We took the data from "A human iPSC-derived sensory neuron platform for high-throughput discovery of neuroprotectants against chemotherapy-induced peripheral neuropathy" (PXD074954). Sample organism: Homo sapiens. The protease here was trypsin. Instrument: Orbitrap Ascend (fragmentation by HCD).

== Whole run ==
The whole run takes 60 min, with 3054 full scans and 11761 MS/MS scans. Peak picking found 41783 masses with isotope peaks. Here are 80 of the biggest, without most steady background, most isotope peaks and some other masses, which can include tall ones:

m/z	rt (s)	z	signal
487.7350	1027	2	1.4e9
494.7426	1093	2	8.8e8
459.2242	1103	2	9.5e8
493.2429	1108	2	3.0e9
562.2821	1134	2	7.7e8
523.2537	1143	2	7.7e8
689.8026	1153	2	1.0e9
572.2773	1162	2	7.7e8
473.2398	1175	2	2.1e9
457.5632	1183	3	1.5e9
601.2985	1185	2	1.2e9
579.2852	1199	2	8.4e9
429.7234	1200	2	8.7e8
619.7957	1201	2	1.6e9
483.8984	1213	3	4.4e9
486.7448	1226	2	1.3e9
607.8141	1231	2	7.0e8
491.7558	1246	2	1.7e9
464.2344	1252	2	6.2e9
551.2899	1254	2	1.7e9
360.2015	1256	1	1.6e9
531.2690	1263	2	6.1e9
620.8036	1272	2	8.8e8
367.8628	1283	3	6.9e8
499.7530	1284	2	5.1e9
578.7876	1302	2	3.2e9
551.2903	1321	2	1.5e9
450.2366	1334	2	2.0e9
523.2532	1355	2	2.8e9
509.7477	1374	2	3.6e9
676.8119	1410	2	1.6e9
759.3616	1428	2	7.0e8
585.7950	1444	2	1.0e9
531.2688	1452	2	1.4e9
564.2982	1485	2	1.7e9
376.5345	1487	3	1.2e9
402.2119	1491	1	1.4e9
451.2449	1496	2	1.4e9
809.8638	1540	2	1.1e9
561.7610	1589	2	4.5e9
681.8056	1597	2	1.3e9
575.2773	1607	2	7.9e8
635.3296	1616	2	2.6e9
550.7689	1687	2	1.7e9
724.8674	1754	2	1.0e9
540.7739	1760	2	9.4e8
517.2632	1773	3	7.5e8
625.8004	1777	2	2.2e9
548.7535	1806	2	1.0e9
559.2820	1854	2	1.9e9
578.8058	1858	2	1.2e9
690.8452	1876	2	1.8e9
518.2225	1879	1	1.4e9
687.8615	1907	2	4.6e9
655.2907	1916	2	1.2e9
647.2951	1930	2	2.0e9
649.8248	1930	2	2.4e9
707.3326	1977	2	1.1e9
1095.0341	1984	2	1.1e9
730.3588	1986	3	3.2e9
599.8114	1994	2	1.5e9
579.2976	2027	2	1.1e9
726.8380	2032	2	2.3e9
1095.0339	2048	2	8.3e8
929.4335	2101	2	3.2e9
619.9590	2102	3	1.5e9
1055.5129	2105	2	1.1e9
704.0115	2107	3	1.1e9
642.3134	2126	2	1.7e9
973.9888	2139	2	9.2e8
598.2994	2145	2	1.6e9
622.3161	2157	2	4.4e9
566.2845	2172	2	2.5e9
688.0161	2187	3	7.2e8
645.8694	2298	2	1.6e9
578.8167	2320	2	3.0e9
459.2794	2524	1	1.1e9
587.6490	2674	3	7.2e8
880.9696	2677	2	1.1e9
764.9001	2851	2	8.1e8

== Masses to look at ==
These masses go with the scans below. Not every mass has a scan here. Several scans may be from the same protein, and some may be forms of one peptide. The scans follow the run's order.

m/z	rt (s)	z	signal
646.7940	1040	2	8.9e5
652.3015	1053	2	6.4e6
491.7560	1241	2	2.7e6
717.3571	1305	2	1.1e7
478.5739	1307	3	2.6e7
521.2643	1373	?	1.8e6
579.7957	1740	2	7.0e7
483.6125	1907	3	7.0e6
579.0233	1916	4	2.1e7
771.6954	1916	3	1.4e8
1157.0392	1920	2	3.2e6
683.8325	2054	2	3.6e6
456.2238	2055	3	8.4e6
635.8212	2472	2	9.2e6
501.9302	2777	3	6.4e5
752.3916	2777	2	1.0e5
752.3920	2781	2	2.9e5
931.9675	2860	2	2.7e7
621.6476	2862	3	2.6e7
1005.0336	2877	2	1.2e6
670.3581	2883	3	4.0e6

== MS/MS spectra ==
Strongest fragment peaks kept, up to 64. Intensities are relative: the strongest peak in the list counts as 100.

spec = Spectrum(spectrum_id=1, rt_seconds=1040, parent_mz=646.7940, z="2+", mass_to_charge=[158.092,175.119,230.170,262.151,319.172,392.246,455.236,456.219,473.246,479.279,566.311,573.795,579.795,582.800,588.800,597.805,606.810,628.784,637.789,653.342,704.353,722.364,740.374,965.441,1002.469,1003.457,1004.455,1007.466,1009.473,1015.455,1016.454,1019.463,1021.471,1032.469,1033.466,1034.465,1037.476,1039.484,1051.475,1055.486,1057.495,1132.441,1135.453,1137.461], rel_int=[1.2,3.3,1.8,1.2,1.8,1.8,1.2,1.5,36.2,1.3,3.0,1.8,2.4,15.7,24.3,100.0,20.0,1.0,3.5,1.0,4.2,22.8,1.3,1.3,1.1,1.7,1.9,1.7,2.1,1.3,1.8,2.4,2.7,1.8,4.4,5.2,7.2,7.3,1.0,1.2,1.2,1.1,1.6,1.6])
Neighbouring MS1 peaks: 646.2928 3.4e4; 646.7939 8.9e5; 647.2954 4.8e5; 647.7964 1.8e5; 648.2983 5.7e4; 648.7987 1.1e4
Possible sequences: {"[TMTpro]-SSSSS[Phospho]PGGSR": "confident, 99%"}
Peak annotations: 175.119 -> y(1); 262.151 -> y(2); 319.172 -> y(3); 473.246 -> y(5); 392.246 -> b(1); 479.279 -> b(2); 566.311 -> b(3); 653.342 -> b(4); 158.092 -> y(1)-NH3; 455.236 -> y(5)-H2O; 456.219 -> y(5)-NH3; 722.364 -> b(5)-H3PO4; 597.805 -> p-H3PO4++; 637.789 -> p-H2O++

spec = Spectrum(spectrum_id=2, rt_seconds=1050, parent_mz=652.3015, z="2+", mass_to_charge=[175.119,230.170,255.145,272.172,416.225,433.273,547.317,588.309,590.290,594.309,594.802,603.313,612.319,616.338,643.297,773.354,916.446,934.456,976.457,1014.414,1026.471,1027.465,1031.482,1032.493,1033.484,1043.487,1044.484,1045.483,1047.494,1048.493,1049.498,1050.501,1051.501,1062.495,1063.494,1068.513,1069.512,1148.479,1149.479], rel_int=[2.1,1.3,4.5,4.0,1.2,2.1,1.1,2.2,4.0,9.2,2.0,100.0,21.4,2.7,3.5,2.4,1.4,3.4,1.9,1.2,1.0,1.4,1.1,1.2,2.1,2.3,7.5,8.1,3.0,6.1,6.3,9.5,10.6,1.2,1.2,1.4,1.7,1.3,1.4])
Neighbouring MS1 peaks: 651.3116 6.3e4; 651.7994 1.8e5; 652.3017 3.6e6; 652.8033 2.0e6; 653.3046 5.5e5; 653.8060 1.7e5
Possible sequences: {"[TMTpro]-QNS[Phospho]SSGSPR": "fairly confident, 95%"}
Peak annotations: 175.119 -> y(1); 272.172 -> y(2); 416.225 -> y(4); 590.290 -> y(6); 433.273 -> b(1); 547.317 -> b(2); 255.145 -> y(2)-NH3; 773.354 -> y(8)-H3PO4; 616.338 -> b(3)-H3PO4; 934.456 -> b(7)-H3PO4; 1014.414 -> b(7)-H2O; 603.313 -> p-H3PO4++; 643.297 -> p-H2O++

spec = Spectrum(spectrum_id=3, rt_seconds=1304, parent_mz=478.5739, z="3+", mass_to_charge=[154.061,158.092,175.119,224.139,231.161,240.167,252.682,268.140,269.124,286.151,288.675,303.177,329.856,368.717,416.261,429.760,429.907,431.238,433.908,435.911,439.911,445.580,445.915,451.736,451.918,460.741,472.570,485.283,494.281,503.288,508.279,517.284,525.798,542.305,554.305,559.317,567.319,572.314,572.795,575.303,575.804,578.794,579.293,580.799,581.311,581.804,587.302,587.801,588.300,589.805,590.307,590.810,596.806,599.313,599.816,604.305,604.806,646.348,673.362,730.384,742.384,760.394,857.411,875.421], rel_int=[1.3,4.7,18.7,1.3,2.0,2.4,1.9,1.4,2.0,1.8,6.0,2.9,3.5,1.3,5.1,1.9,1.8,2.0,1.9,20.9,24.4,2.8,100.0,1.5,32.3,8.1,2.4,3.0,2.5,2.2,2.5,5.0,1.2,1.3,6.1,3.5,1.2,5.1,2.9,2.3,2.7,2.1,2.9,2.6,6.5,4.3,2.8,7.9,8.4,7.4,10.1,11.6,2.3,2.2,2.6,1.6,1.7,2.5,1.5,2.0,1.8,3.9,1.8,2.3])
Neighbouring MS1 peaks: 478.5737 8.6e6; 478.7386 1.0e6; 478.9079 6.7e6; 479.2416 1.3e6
Possible sequences: {"[TMTpro]-RDSTS[Phospho]SLQR": "tentative, 50%", "[TMTpro]-RDSTSS[Phospho]LQR": "tentative, 45%", "[TMTpro]-RDST[Phospho]SSLQR": "doubtful, 5%"}
The doubt is over which residue is modified.
Peak annotations for the first candidate: 175.119 -> y(1); 303.177 -> y(2); 416.261 -> y(3); 231.161 -> b(1)++; 288.675 -> b(2)++; 158.092 -> y(1)-NH3; 286.151 -> y(2)-NH3; 485.283 -> y(4)-H2O; 572.314 -> y(5)-H3PO4; 673.362 -> y(6)-H3PO4; 760.394 -> y(7)-H3PO4; 875.421 -> y(8)-H3PO4; 559.317 -> b(2)-NH3; 646.348 -> b(3)-NH3; 460.741 -> b(6)-H3PO4++; 517.284 -> b(7)-H3PO4++; 581.311 -> b(8)-H3PO4++; 445.915 -> p-H3PO4+++; 472.570 -> p-H2O+++

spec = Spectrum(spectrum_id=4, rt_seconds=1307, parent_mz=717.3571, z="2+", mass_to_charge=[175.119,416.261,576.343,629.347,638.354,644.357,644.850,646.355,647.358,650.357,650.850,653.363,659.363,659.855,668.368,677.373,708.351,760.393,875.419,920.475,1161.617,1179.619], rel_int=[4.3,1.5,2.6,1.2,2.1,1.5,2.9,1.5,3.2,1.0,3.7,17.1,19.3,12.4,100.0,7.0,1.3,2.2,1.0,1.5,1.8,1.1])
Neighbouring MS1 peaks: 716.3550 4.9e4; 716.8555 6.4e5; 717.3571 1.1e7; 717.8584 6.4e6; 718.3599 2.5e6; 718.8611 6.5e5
Possible sequences: {"[TMTpro]-RDSTSS[Phospho]LQR": "tentative, 40%", "[TMTpro]-RDSTS[Phospho]SLQR": "doubtful, 25%", "[TMTpro]-RDS[Phospho]TSSLQR": "doubtful, 15%", "[TMTpro]-RDST[Phospho]SSLQR": "doubtful, 15%"}
The doubt is over which residue is modified.
Peak annotations for the first candidate: 175.119 -> y(1); 416.261 -> y(3); 576.343 -> b(2); 760.393 -> y(7)-H3PO4; 875.419 -> y(8)-H3PO4; 646.355 -> b(3)-NH3; 920.475 -> b(6)-H3PO4; 1161.617 -> b(8)-H3PO4; 668.368 -> p-H3PO4++; 708.351 -> p-H2O++

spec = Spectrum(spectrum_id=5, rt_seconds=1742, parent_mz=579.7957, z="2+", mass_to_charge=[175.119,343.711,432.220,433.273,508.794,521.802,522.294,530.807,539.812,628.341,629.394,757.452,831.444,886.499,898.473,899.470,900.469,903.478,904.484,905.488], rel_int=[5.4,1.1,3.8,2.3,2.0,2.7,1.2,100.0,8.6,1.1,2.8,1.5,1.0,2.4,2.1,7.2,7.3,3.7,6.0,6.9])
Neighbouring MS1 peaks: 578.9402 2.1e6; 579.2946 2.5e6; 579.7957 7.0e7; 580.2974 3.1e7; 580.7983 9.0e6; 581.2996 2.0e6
Possible sequences: {"[TMTpro]-QLT[Phospho]GAER": "confident, 99%"}
Peak annotations: 175.119 -> y(1); 432.220 -> y(4); 433.273 -> b(1); 628.341 -> y(6)-H3PO4; 629.394 -> b(3)-H3PO4; 757.452 -> b(5)-H3PO4; 886.499 -> b(6)-H3PO4; 530.807 -> p-H3PO4++

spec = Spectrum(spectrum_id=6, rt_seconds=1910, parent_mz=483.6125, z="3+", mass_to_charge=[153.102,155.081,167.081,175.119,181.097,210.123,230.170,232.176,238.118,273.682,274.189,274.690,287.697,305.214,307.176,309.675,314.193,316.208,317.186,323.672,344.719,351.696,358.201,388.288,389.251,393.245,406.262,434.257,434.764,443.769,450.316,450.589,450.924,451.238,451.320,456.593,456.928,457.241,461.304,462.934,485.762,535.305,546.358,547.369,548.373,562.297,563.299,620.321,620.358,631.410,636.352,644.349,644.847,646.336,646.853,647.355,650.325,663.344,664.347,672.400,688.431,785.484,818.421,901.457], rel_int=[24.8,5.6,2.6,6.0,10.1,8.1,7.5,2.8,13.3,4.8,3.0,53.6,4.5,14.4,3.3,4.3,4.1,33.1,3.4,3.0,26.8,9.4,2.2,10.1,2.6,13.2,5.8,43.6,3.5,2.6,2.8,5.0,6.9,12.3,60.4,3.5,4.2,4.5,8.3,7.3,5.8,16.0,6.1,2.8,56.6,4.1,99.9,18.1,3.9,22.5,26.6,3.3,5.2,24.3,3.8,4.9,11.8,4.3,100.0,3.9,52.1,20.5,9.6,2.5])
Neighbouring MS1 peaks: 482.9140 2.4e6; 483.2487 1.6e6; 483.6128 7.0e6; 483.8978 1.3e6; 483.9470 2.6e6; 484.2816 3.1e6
Possible sequences: {"[TMTpro]-EETPGT[Dehydrated]PK[TMTpro]": "fairly confident, 90%"}
Peak annotations: 451.320 -> y(1); 548.373 -> y(2); 274.690 -> y(2)++; 631.410 -> y(3); 316.208 -> y(3)++; 688.431 -> y(4); 344.719 -> y(4)++; 785.484 -> y(5); 393.245 -> y(5)++; 443.769 -> y(6)++; 434.257 -> b(1); 563.299 -> b(2); 664.347 -> b(3); 818.421 -> b(5); 901.457 -> b(6); 434.764 -> y(6)-H2O++; 646.336 -> b(3)-H2O; 406.262 -> a(1); 535.305 -> a(2); 636.352 -> a(3); 153.102 -> int(T[Dehydrated]P-CO); 155.081 -> int(PG); 181.097 -> int(T[Dehydrated]P); 238.118 -> int(PGT[Dehydrated]); 305.214 -> cleaved tag

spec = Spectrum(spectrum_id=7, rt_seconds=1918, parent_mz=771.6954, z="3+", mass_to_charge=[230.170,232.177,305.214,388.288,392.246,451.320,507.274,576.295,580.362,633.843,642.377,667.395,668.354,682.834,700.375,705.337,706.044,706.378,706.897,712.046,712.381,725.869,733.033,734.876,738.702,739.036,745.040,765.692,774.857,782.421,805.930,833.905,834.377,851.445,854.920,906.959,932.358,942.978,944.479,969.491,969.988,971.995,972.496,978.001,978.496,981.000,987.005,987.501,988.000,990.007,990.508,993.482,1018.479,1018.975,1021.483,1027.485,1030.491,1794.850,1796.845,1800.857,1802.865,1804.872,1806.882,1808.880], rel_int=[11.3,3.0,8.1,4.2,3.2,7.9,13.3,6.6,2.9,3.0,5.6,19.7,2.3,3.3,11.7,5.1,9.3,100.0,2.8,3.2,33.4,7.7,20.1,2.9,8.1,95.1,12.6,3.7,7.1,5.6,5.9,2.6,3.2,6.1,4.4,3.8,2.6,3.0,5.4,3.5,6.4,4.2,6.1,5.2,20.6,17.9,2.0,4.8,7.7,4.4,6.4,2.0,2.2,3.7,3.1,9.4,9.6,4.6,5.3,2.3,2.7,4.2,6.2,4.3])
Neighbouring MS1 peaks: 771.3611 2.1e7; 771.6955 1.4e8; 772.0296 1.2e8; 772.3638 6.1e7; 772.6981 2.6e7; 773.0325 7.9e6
Possible sequences: {"[TMTpro]-SDS[Phospho]EEK[TMTpro]S[Phospho]DSEK[TMTpro]": "confident, 99%"}
Peak annotations: 451.320 -> y(1); 580.362 -> y(2); 667.395 -> y(3); 782.421 -> y(4); 392.246 -> b(1); 507.274 -> b(2); 932.358 -> b(5); 682.834 -> b(6)++; 851.445 -> y(5)-H3PO4; 642.377 -> y(6)-H3PO4++; 706.897 -> y(7)-H3PO4++; 854.920 -> y(9)-H3PO4++; 576.295 -> b(3)-H3PO4; 705.337 -> b(4)-H3PO4; 834.377 -> b(5)-H3PO4; 633.843 -> b(6)-H3PO4++; 774.857 -> b(8)-H3PO4++; 739.036 -> p-H3PO4+++; 765.692 -> p-H2O+++; 305.214 -> cleaved tag

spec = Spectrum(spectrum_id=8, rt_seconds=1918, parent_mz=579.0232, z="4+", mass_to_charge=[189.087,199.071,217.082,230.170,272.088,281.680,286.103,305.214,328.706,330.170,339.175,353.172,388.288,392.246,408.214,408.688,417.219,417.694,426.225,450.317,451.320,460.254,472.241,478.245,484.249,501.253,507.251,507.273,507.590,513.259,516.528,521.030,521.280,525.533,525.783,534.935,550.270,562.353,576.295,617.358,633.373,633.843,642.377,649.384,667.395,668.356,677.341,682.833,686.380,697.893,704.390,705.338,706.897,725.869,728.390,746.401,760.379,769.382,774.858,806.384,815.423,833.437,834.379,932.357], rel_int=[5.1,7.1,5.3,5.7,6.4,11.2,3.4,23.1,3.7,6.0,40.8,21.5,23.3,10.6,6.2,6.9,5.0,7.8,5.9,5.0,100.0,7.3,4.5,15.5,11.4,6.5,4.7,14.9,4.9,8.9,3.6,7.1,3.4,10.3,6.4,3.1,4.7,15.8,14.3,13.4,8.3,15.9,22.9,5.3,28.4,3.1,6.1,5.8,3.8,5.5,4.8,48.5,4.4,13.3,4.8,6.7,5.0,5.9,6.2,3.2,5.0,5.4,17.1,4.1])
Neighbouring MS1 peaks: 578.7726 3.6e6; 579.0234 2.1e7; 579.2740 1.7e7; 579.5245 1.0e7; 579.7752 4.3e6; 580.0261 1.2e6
The same neutral mass as scan 7, in a different charge state and at about the same time. Recurring here: scan 7's b(1), b(2), b(5), b(6)++, y(1) and y(3).
Possible sequences: {"[TMTpro]-SDS[Phospho]EEK[TMTpro]S[Phospho]DSEK[TMTpro]": "confident, 98%"}
Peak annotations: 451.320 -> y(1); 667.395 -> y(3); 392.246 -> b(1); 507.273 -> b(2); 932.357 -> b(5); 682.833 -> b(6)++; 562.353 -> y(2)-H2O; 281.680 -> y(2)-H2O++; 649.384 -> y(3)-H2O; 426.225 -> y(5)-H3PO4++; 642.377 -> y(6)-H3PO4++; 706.897 -> y(7)-H3PO4++; 576.295 -> b(3)-H3PO4; 705.338 -> b(4)-H3PO4; 834.379 -> b(5)-H3PO4; 633.843 -> b(6)-H3PO4++; 774.858 -> b(8)-H3PO4++; 189.087 -> int(SE-CO); 199.071 -> int(SE-H2O); 217.082 -> int(SE); 305.214 -> cleaved tag

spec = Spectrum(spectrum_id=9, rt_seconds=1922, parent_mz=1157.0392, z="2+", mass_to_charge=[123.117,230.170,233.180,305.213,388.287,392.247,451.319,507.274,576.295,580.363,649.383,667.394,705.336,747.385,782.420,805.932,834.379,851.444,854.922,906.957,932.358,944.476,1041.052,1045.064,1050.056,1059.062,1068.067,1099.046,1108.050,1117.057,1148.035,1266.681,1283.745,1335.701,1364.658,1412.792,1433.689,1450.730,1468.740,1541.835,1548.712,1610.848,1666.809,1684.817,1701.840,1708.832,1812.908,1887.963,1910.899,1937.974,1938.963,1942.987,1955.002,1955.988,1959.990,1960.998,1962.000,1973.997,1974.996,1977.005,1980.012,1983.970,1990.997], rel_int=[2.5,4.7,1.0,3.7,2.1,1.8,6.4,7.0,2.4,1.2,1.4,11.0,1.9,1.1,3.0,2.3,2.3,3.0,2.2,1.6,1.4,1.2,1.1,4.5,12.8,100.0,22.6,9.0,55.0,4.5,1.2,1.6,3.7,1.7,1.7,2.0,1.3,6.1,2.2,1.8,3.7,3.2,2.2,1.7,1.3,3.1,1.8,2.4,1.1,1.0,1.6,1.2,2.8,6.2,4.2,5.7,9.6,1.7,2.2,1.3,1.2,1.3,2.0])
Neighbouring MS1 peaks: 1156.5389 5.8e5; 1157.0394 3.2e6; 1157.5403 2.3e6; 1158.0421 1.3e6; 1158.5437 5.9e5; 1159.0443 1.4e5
The same neutral mass as scan 8, at another charge and at about the same time. Recurring here: that scan's b(1), b(2), b(5), y(1) and y(3).
Possible sequences: {"[TMTpro]-SDS[Phospho]EEK[TMTpro]S[Phospho]DSEK[TMTpro]": "confident, 99%"}
Peak annotations: 451.319 -> y(1); 580.363 -> y(2); 667.394 -> y(3); 782.420 -> y(4); 392.247 -> b(1); 507.274 -> b(2); 932.358 -> b(5); 1364.658 -> b(6); 649.383 -> y(3)-H2O; 851.444 -> y(5)-H3PO4; 1283.745 -> y(6)-H3PO4; 1412.792 -> y(7)-H3PO4; 1541.835 -> y(8)-H3PO4; 1708.832 -> y(9)-H3PO4; 854.922 -> y(9)-H3PO4++; 576.295 -> b(3)-H3PO4; 705.336 -> b(4)-H3PO4; 834.379 -> b(5)-H3PO4; 1266.681 -> b(6)-H3PO4; 1433.689 -> b(7)-H3PO4; 1548.712 -> b(8)-H3PO4; 1108.050 -> p-H3PO4++; 1148.035 -> p-H2O++; 305.213 -> cleaved tag

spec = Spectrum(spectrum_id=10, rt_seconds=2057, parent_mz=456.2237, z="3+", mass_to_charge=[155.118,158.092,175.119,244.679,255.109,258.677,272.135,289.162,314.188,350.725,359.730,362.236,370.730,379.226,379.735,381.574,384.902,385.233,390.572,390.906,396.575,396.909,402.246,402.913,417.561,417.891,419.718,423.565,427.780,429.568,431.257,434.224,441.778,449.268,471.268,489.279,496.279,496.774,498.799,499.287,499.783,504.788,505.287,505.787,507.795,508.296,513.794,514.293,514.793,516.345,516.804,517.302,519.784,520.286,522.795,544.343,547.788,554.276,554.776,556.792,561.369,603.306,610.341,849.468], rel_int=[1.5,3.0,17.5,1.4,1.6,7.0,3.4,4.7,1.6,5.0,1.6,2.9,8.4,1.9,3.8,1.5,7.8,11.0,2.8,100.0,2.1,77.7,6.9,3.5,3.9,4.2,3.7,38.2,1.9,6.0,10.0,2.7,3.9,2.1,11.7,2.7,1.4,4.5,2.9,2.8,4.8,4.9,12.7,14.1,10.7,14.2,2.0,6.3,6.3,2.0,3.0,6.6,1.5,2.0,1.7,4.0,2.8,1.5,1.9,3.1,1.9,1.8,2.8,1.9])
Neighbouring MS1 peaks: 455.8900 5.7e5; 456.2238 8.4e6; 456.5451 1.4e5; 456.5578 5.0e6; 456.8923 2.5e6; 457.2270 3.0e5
Possible sequences: {"[TMTpro]-GS[Phospho]LRS[Phospho]LNR": "confident, 99%"}
Peak annotations: 175.119 -> y(1); 289.162 -> y(2); 402.246 -> y(3); 419.718 -> y(6)++; 362.236 -> b(1); 158.092 -> y(1)-NH3; 272.135 -> y(2)-NH3; 471.268 -> y(4)-H3PO4; 314.188 -> y(5)-H3PO4++; 370.730 -> y(6)-H3PO4++; 431.257 -> b(2)-H3PO4; 544.343 -> b(3)-H3PO4; 350.725 -> b(4)-H3PO4++; 434.224 -> b(5)-H3PO4++; 547.788 -> b(7)-H3PO4++; 423.565 -> p-H3PO4+++

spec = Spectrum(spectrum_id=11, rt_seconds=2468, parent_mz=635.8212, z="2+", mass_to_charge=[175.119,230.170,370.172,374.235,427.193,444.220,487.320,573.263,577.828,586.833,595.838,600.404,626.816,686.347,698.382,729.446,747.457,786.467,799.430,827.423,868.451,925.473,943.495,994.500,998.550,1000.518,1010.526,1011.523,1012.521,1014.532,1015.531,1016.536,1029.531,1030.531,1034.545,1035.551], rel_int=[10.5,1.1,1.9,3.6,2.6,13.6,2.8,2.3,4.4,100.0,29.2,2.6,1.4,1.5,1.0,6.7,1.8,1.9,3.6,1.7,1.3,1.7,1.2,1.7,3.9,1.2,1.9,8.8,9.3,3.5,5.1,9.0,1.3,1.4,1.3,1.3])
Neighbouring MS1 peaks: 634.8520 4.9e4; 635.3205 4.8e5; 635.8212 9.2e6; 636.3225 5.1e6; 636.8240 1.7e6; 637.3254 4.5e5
Possible sequences: {"[TMTpro]-S[Phospho]LIEGPDR": "confident, 99%"}
Peak annotations: 175.119 -> y(1); 444.220 -> y(4); 573.263 -> y(5); 686.347 -> y(6); 799.430 -> y(7); 698.382 -> b(3); 827.423 -> b(4); 370.172 -> y(3)-NH3; 427.193 -> y(4)-NH3; 487.320 -> b(2)-H3PO4; 600.404 -> b(3)-H3PO4; 729.446 -> b(4)-H3PO4; 786.467 -> b(5)-H3PO4; 998.550 -> b(7)-H3PO4; 586.833 -> p-H3PO4++; 626.816 -> p-H2O++

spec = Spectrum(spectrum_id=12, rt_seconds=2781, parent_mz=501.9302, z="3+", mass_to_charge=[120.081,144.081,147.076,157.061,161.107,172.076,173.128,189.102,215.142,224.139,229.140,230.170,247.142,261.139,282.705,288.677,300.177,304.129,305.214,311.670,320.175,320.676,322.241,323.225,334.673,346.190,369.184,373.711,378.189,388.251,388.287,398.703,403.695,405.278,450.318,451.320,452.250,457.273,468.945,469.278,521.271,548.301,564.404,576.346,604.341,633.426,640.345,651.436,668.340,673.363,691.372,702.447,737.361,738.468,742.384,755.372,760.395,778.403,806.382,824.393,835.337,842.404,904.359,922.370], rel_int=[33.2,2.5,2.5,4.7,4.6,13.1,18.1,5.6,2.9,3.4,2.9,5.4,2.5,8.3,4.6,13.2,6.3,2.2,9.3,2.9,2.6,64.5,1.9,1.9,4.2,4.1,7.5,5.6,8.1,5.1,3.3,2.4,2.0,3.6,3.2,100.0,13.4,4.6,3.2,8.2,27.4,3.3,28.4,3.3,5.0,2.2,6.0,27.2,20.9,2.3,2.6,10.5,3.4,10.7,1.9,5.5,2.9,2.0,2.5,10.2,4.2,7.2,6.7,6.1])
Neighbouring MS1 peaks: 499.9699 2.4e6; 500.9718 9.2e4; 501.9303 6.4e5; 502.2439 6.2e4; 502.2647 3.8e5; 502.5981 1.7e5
Possible sequences: {"[TMTpro]-M[Oxidation]S[Phospho]FSSLK[TMTpro]": "confident, 99%"}
Peak annotations: 451.320 -> y(1); 564.404 -> y(2); 282.705 -> y(2)++; 651.436 -> y(3); 738.468 -> y(4); 452.250 -> b(1); 633.426 -> y(3)-H2O; 521.271 -> b(2)-H3PO4; 668.340 -> b(3)-H3PO4; 755.372 -> b(4)-H3PO4; 835.337 -> b(4)-H2O; 842.404 -> b(5)-H3PO4; 922.370 -> b(5)-H2O; 120.081 -> F immonium; 305.214 -> cleaved tag

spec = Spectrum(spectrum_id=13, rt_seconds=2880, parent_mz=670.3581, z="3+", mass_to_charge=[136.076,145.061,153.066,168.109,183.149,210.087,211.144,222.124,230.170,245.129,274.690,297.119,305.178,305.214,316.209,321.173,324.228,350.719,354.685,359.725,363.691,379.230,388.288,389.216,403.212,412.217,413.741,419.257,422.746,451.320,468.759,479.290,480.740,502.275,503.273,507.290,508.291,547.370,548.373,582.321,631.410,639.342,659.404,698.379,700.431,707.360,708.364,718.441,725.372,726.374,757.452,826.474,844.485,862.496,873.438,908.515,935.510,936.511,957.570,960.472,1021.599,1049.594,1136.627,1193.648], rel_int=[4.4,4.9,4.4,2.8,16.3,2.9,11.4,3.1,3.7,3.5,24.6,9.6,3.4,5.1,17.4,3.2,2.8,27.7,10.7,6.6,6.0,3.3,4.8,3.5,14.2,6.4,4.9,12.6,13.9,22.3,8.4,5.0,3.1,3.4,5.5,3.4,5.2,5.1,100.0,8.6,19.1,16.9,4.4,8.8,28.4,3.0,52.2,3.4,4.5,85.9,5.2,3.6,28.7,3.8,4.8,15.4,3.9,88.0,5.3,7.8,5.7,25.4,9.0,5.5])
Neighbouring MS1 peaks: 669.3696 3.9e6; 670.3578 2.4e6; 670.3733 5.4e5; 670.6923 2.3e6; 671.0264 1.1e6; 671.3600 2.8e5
Possible sequences: {"[TMTpro]-NYGSPLISGST[Phospho]PK[TMTpro]": "confident, 99%"}
Peak annotations: 451.320 -> y(1); 548.373 -> y(2); 274.690 -> y(2)++; 873.438 -> y(5); 960.472 -> y(6); 480.740 -> y(6)++; 419.257 -> b(1); 582.321 -> b(2); 639.342 -> b(3); 726.374 -> b(4); 936.511 -> b(6); 1049.594 -> b(7); 1136.627 -> b(8); 1193.648 -> b(9); 631.410 -> y(3)-H3PO4; 316.209 -> y(3)-H3PO4++; 718.441 -> y(4)-H3PO4; 359.725 -> y(4)-H3PO4++; 862.496 -> y(6)-H3PO4; 708.364 -> b(4)-H2O; 698.379 -> a(4); 908.515 -> a(6); 1021.599 -> a(7); 145.061 -> int(GS); 183.149 -> int(PL-CO); 211.144 -> int(PL); 324.228 -> int(PLI); 136.076 -> Y immonium; 305.214 -> cleaved tag

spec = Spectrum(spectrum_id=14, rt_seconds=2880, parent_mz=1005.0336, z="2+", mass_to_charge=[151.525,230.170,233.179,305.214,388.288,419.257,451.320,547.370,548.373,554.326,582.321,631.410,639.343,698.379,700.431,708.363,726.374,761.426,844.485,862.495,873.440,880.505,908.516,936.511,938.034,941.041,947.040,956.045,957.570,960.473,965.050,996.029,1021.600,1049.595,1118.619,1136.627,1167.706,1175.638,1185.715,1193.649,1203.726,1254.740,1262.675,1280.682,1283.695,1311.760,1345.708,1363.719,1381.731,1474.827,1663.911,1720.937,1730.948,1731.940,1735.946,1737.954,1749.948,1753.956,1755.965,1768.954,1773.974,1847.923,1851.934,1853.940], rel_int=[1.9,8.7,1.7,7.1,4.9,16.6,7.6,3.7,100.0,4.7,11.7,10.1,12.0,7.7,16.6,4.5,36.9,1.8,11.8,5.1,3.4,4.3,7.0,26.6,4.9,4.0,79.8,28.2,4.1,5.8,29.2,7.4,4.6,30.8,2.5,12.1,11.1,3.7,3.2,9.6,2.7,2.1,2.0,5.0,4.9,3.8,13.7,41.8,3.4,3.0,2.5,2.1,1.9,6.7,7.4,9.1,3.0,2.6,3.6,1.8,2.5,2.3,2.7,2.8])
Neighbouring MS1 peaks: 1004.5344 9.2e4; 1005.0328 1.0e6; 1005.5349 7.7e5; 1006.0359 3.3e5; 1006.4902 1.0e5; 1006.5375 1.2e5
Same neutral mass as scan 13, at another charge and at about the same time. Recurring here: that scan's b(6), b(7), b(8), b(9), y(1), y(2), y(5) and y(6).
Possible sequences: {"[TMTpro]-NYGSPLISGST[Phospho]PK[TMTpro]": "confident, 99%"}
Peak annotations: 451.320 -> y(1); 548.373 -> y(2); 873.440 -> y(5); 960.473 -> y(6); 1283.695 -> y(9); 419.257 -> b(1); 582.321 -> b(2); 639.343 -> b(3); 726.374 -> b(4); 936.511 -> b(6); 1049.595 -> b(7); 1136.627 -> b(8); 1193.649 -> b(9); 1280.682 -> b(10); 631.410 -> y(3)-H3PO4; 862.495 -> y(6)-H3PO4; 1185.715 -> y(9)-H3PO4; 708.363 -> b(4)-H2O; 1118.619 -> b(8)-H2O; 1175.638 -> b(9)-H2O; 1262.675 -> b(10)-H2O; 1363.719 -> b(11)-H3PO4; 554.326 -> a(2); 698.379 -> a(4); 908.516 -> a(6); 1021.600 -> a(7); 956.045 -> p-H3PO4++; 996.029 -> p-H2O++; 305.214 -> cleaved tag

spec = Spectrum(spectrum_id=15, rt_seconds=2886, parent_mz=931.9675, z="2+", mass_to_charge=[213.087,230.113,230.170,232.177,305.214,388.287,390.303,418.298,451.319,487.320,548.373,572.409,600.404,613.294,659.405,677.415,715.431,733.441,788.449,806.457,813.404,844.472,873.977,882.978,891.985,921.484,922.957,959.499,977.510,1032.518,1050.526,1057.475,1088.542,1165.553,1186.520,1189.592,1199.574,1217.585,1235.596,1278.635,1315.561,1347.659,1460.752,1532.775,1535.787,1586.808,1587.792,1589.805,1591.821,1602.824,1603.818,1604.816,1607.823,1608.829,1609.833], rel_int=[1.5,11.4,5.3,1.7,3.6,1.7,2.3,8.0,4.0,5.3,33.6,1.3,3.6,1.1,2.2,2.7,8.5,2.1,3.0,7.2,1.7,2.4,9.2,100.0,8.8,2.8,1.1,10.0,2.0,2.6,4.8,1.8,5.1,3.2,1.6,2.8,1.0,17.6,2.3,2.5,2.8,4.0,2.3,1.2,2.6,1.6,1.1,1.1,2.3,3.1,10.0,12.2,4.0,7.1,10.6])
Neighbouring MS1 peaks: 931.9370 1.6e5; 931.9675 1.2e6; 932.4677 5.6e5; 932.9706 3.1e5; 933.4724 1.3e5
Possible sequences: {"[TMTpro]-LS[Phospho]LDEDEEPK[TMTpro]": "confident, 99%"}
Peak annotations: 451.319 -> y(1); 548.373 -> y(2); 677.415 -> y(3); 806.457 -> y(4); 921.484 -> y(5); 1050.526 -> y(6); 1165.553 -> y(7); 1278.635 -> y(8); 418.298 -> b(1); 813.404 -> b(4); 1057.475 -> b(6); 1186.520 -> b(7); 1315.561 -> b(8); 659.405 -> y(3)-H2O; 788.449 -> y(4)-H2O; 1032.518 -> y(6)-H2O; 1347.659 -> y(9)-H3PO4; 487.320 -> b(2)-H3PO4; 600.404 -> b(3)-H3PO4; 715.431 -> b(4)-H3PO4; 844.472 -> b(5)-H3PO4; 959.499 -> b(6)-H3PO4; 1088.542 -> b(7)-H3PO4; 1217.585 -> b(8)-H3PO4; 390.303 -> a(1); 882.978 -> p-H3PO4++; 922.957 -> p-H2O++; 305.214 -> cleaved tag

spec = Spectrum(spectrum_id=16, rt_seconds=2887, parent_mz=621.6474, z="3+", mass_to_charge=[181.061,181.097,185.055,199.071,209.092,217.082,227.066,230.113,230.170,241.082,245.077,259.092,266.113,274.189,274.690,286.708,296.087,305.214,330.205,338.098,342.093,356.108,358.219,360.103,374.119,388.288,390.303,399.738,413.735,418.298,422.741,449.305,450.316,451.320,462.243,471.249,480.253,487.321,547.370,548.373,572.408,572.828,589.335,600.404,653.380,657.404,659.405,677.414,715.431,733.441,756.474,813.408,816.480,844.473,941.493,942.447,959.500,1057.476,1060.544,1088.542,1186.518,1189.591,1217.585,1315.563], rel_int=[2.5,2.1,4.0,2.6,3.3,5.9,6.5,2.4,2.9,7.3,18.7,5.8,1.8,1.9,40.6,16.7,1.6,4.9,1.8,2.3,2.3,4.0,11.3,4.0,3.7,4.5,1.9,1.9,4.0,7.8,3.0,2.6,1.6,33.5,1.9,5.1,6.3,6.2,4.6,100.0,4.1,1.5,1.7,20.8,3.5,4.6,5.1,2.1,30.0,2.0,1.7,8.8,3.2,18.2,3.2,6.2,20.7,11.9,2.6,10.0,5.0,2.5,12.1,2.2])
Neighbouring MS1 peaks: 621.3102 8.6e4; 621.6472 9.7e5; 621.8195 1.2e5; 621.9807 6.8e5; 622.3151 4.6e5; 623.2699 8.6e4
Same neutral mass as scan 15, at another charge and at about the same time. The peaks in common include that scan's b(1), b(4), b(6), b(7), b(8), y(1), y(2) and y(3).
Possible sequences: {"[TMTpro]-LS[Phospho]LDEDEEPK[TMTpro]": "confident, 99%"}
Peak annotations: 451.320 -> y(1); 548.373 -> y(2); 274.690 -> y(2)++; 677.414 -> y(3); 418.298 -> b(1); 813.408 -> b(4); 942.447 -> b(5); 1057.476 -> b(6); 1186.518 -> b(7); 1315.563 -> b(8); 659.405 -> y(3)-H2O; 330.205 -> y(3)-H2O++; 487.321 -> b(2)-H3PO4; 600.404 -> b(3)-H3PO4; 715.431 -> b(4)-H3PO4; 844.473 -> b(5)-H3PO4; 959.500 -> b(6)-H3PO4; 1088.542 -> b(7)-H3PO4; 1217.585 -> b(8)-H3PO4; 390.303 -> a(1); 217.082 -> int(DE-CO); 227.066 -> int(DE-H2O); 241.082 -> int(EE-H2O); 245.077 -> int(DE); 259.092 -> int(EE); 342.093 -> int(DED-H2O); 356.108 -> int(EDE-H2O); 360.103 -> int(DED); 374.119 -> int(EDE); 305.214 -> cleaved tag

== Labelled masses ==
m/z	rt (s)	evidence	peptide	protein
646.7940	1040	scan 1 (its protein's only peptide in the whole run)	[TMTpro]-SSSSS[Phospho]PGGSR	ZNF703 (rests on one peptide)
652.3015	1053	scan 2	[TMTpro]-QNS[Phospho]SSGSPR	MED1
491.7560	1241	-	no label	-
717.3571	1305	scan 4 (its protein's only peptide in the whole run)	[TMTpro]-RDSTSS[Phospho]LQR (site uncertain)	RHBDF1 (rests on one peptide)
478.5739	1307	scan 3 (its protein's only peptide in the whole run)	[TMTpro]-RDSTS[Phospho]SLQR (site uncertain)	RHBDF1 (rests on one peptide)
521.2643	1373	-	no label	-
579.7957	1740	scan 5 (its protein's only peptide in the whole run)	[TMTpro]-QLT[Phospho]GAER	NOS1AP (rests on one peptide)
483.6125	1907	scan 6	[TMTpro]-EETPGT[Dehydrated]PK[TMTpro]	SEC62
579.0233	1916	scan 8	[TMTpro]-SDS[Phospho]EEK[TMTpro]S[Phospho]DSEK[TMTpro]	SEC62
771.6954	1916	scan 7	[TMTpro]-SDS[Phospho]EEK[TMTpro]S[Phospho]DSEK[TMTpro]	SEC62
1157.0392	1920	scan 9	[TMTpro]-SDS[Phospho]EEK[TMTpro]S[Phospho]DSEK[TMTpro]	SEC62
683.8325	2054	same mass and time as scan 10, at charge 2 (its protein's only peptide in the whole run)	[TMTpro]-GS[Phospho]LRS[Phospho]LNR	CHL1 (rests on one peptide)
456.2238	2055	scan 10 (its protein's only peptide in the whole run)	[TMTpro]-GS[Phospho]LRS[Phospho]LNR	CHL1 (rests on one peptide)
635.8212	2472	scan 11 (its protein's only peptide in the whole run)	[TMTpro]-S[Phospho]LIEGPDR	MAST2 (rests on one peptide)
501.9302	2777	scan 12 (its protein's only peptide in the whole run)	[TMTpro]-M[Oxidation]S[Phospho]FSSLK[TMTpro]	NF2 (rests on one peptide)
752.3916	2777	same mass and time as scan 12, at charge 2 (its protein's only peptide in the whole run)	[TMTpro]-M[Oxidation]S[Phospho]FSSLK[TMTpro]	NF2 (rests on one peptide)
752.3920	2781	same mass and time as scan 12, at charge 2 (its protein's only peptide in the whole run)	[TMTpro]-M[Oxidation]S[Phospho]FSSLK[TMTpro]	NF2 (rests on one peptide)
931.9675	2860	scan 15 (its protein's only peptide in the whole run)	[TMTpro]-LS[Phospho]LDEDEEPK[TMTpro]	ADGRB2 (rests on one peptide)
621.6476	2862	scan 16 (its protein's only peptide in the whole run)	[TMTpro]-LS[Phospho]LDEDEEPK[TMTpro]	ADGRB2 (rests on one peptide)
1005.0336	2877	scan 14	[TMTpro]-NYGSPLISGST[Phospho]PK[TMTpro]	MED1
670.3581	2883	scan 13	[TMTpro]-NYGSPLISGST[Phospho]PK[TMTpro]	MED1

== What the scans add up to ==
- Scans 2, 13 and 14: 2 peptides of Mediator of RNA polymerase II transcription subunit 1 (MED1, Q15648). These scans cover residues 669-677 and 1430-1442 of its 1581 residues.
- Scans 6, 7, 8 and 9: 2 peptides of Translocation protein SEC62 (SEC62, Q99442). These scans cover residues 153-160 and 307-317 of its 399 residues.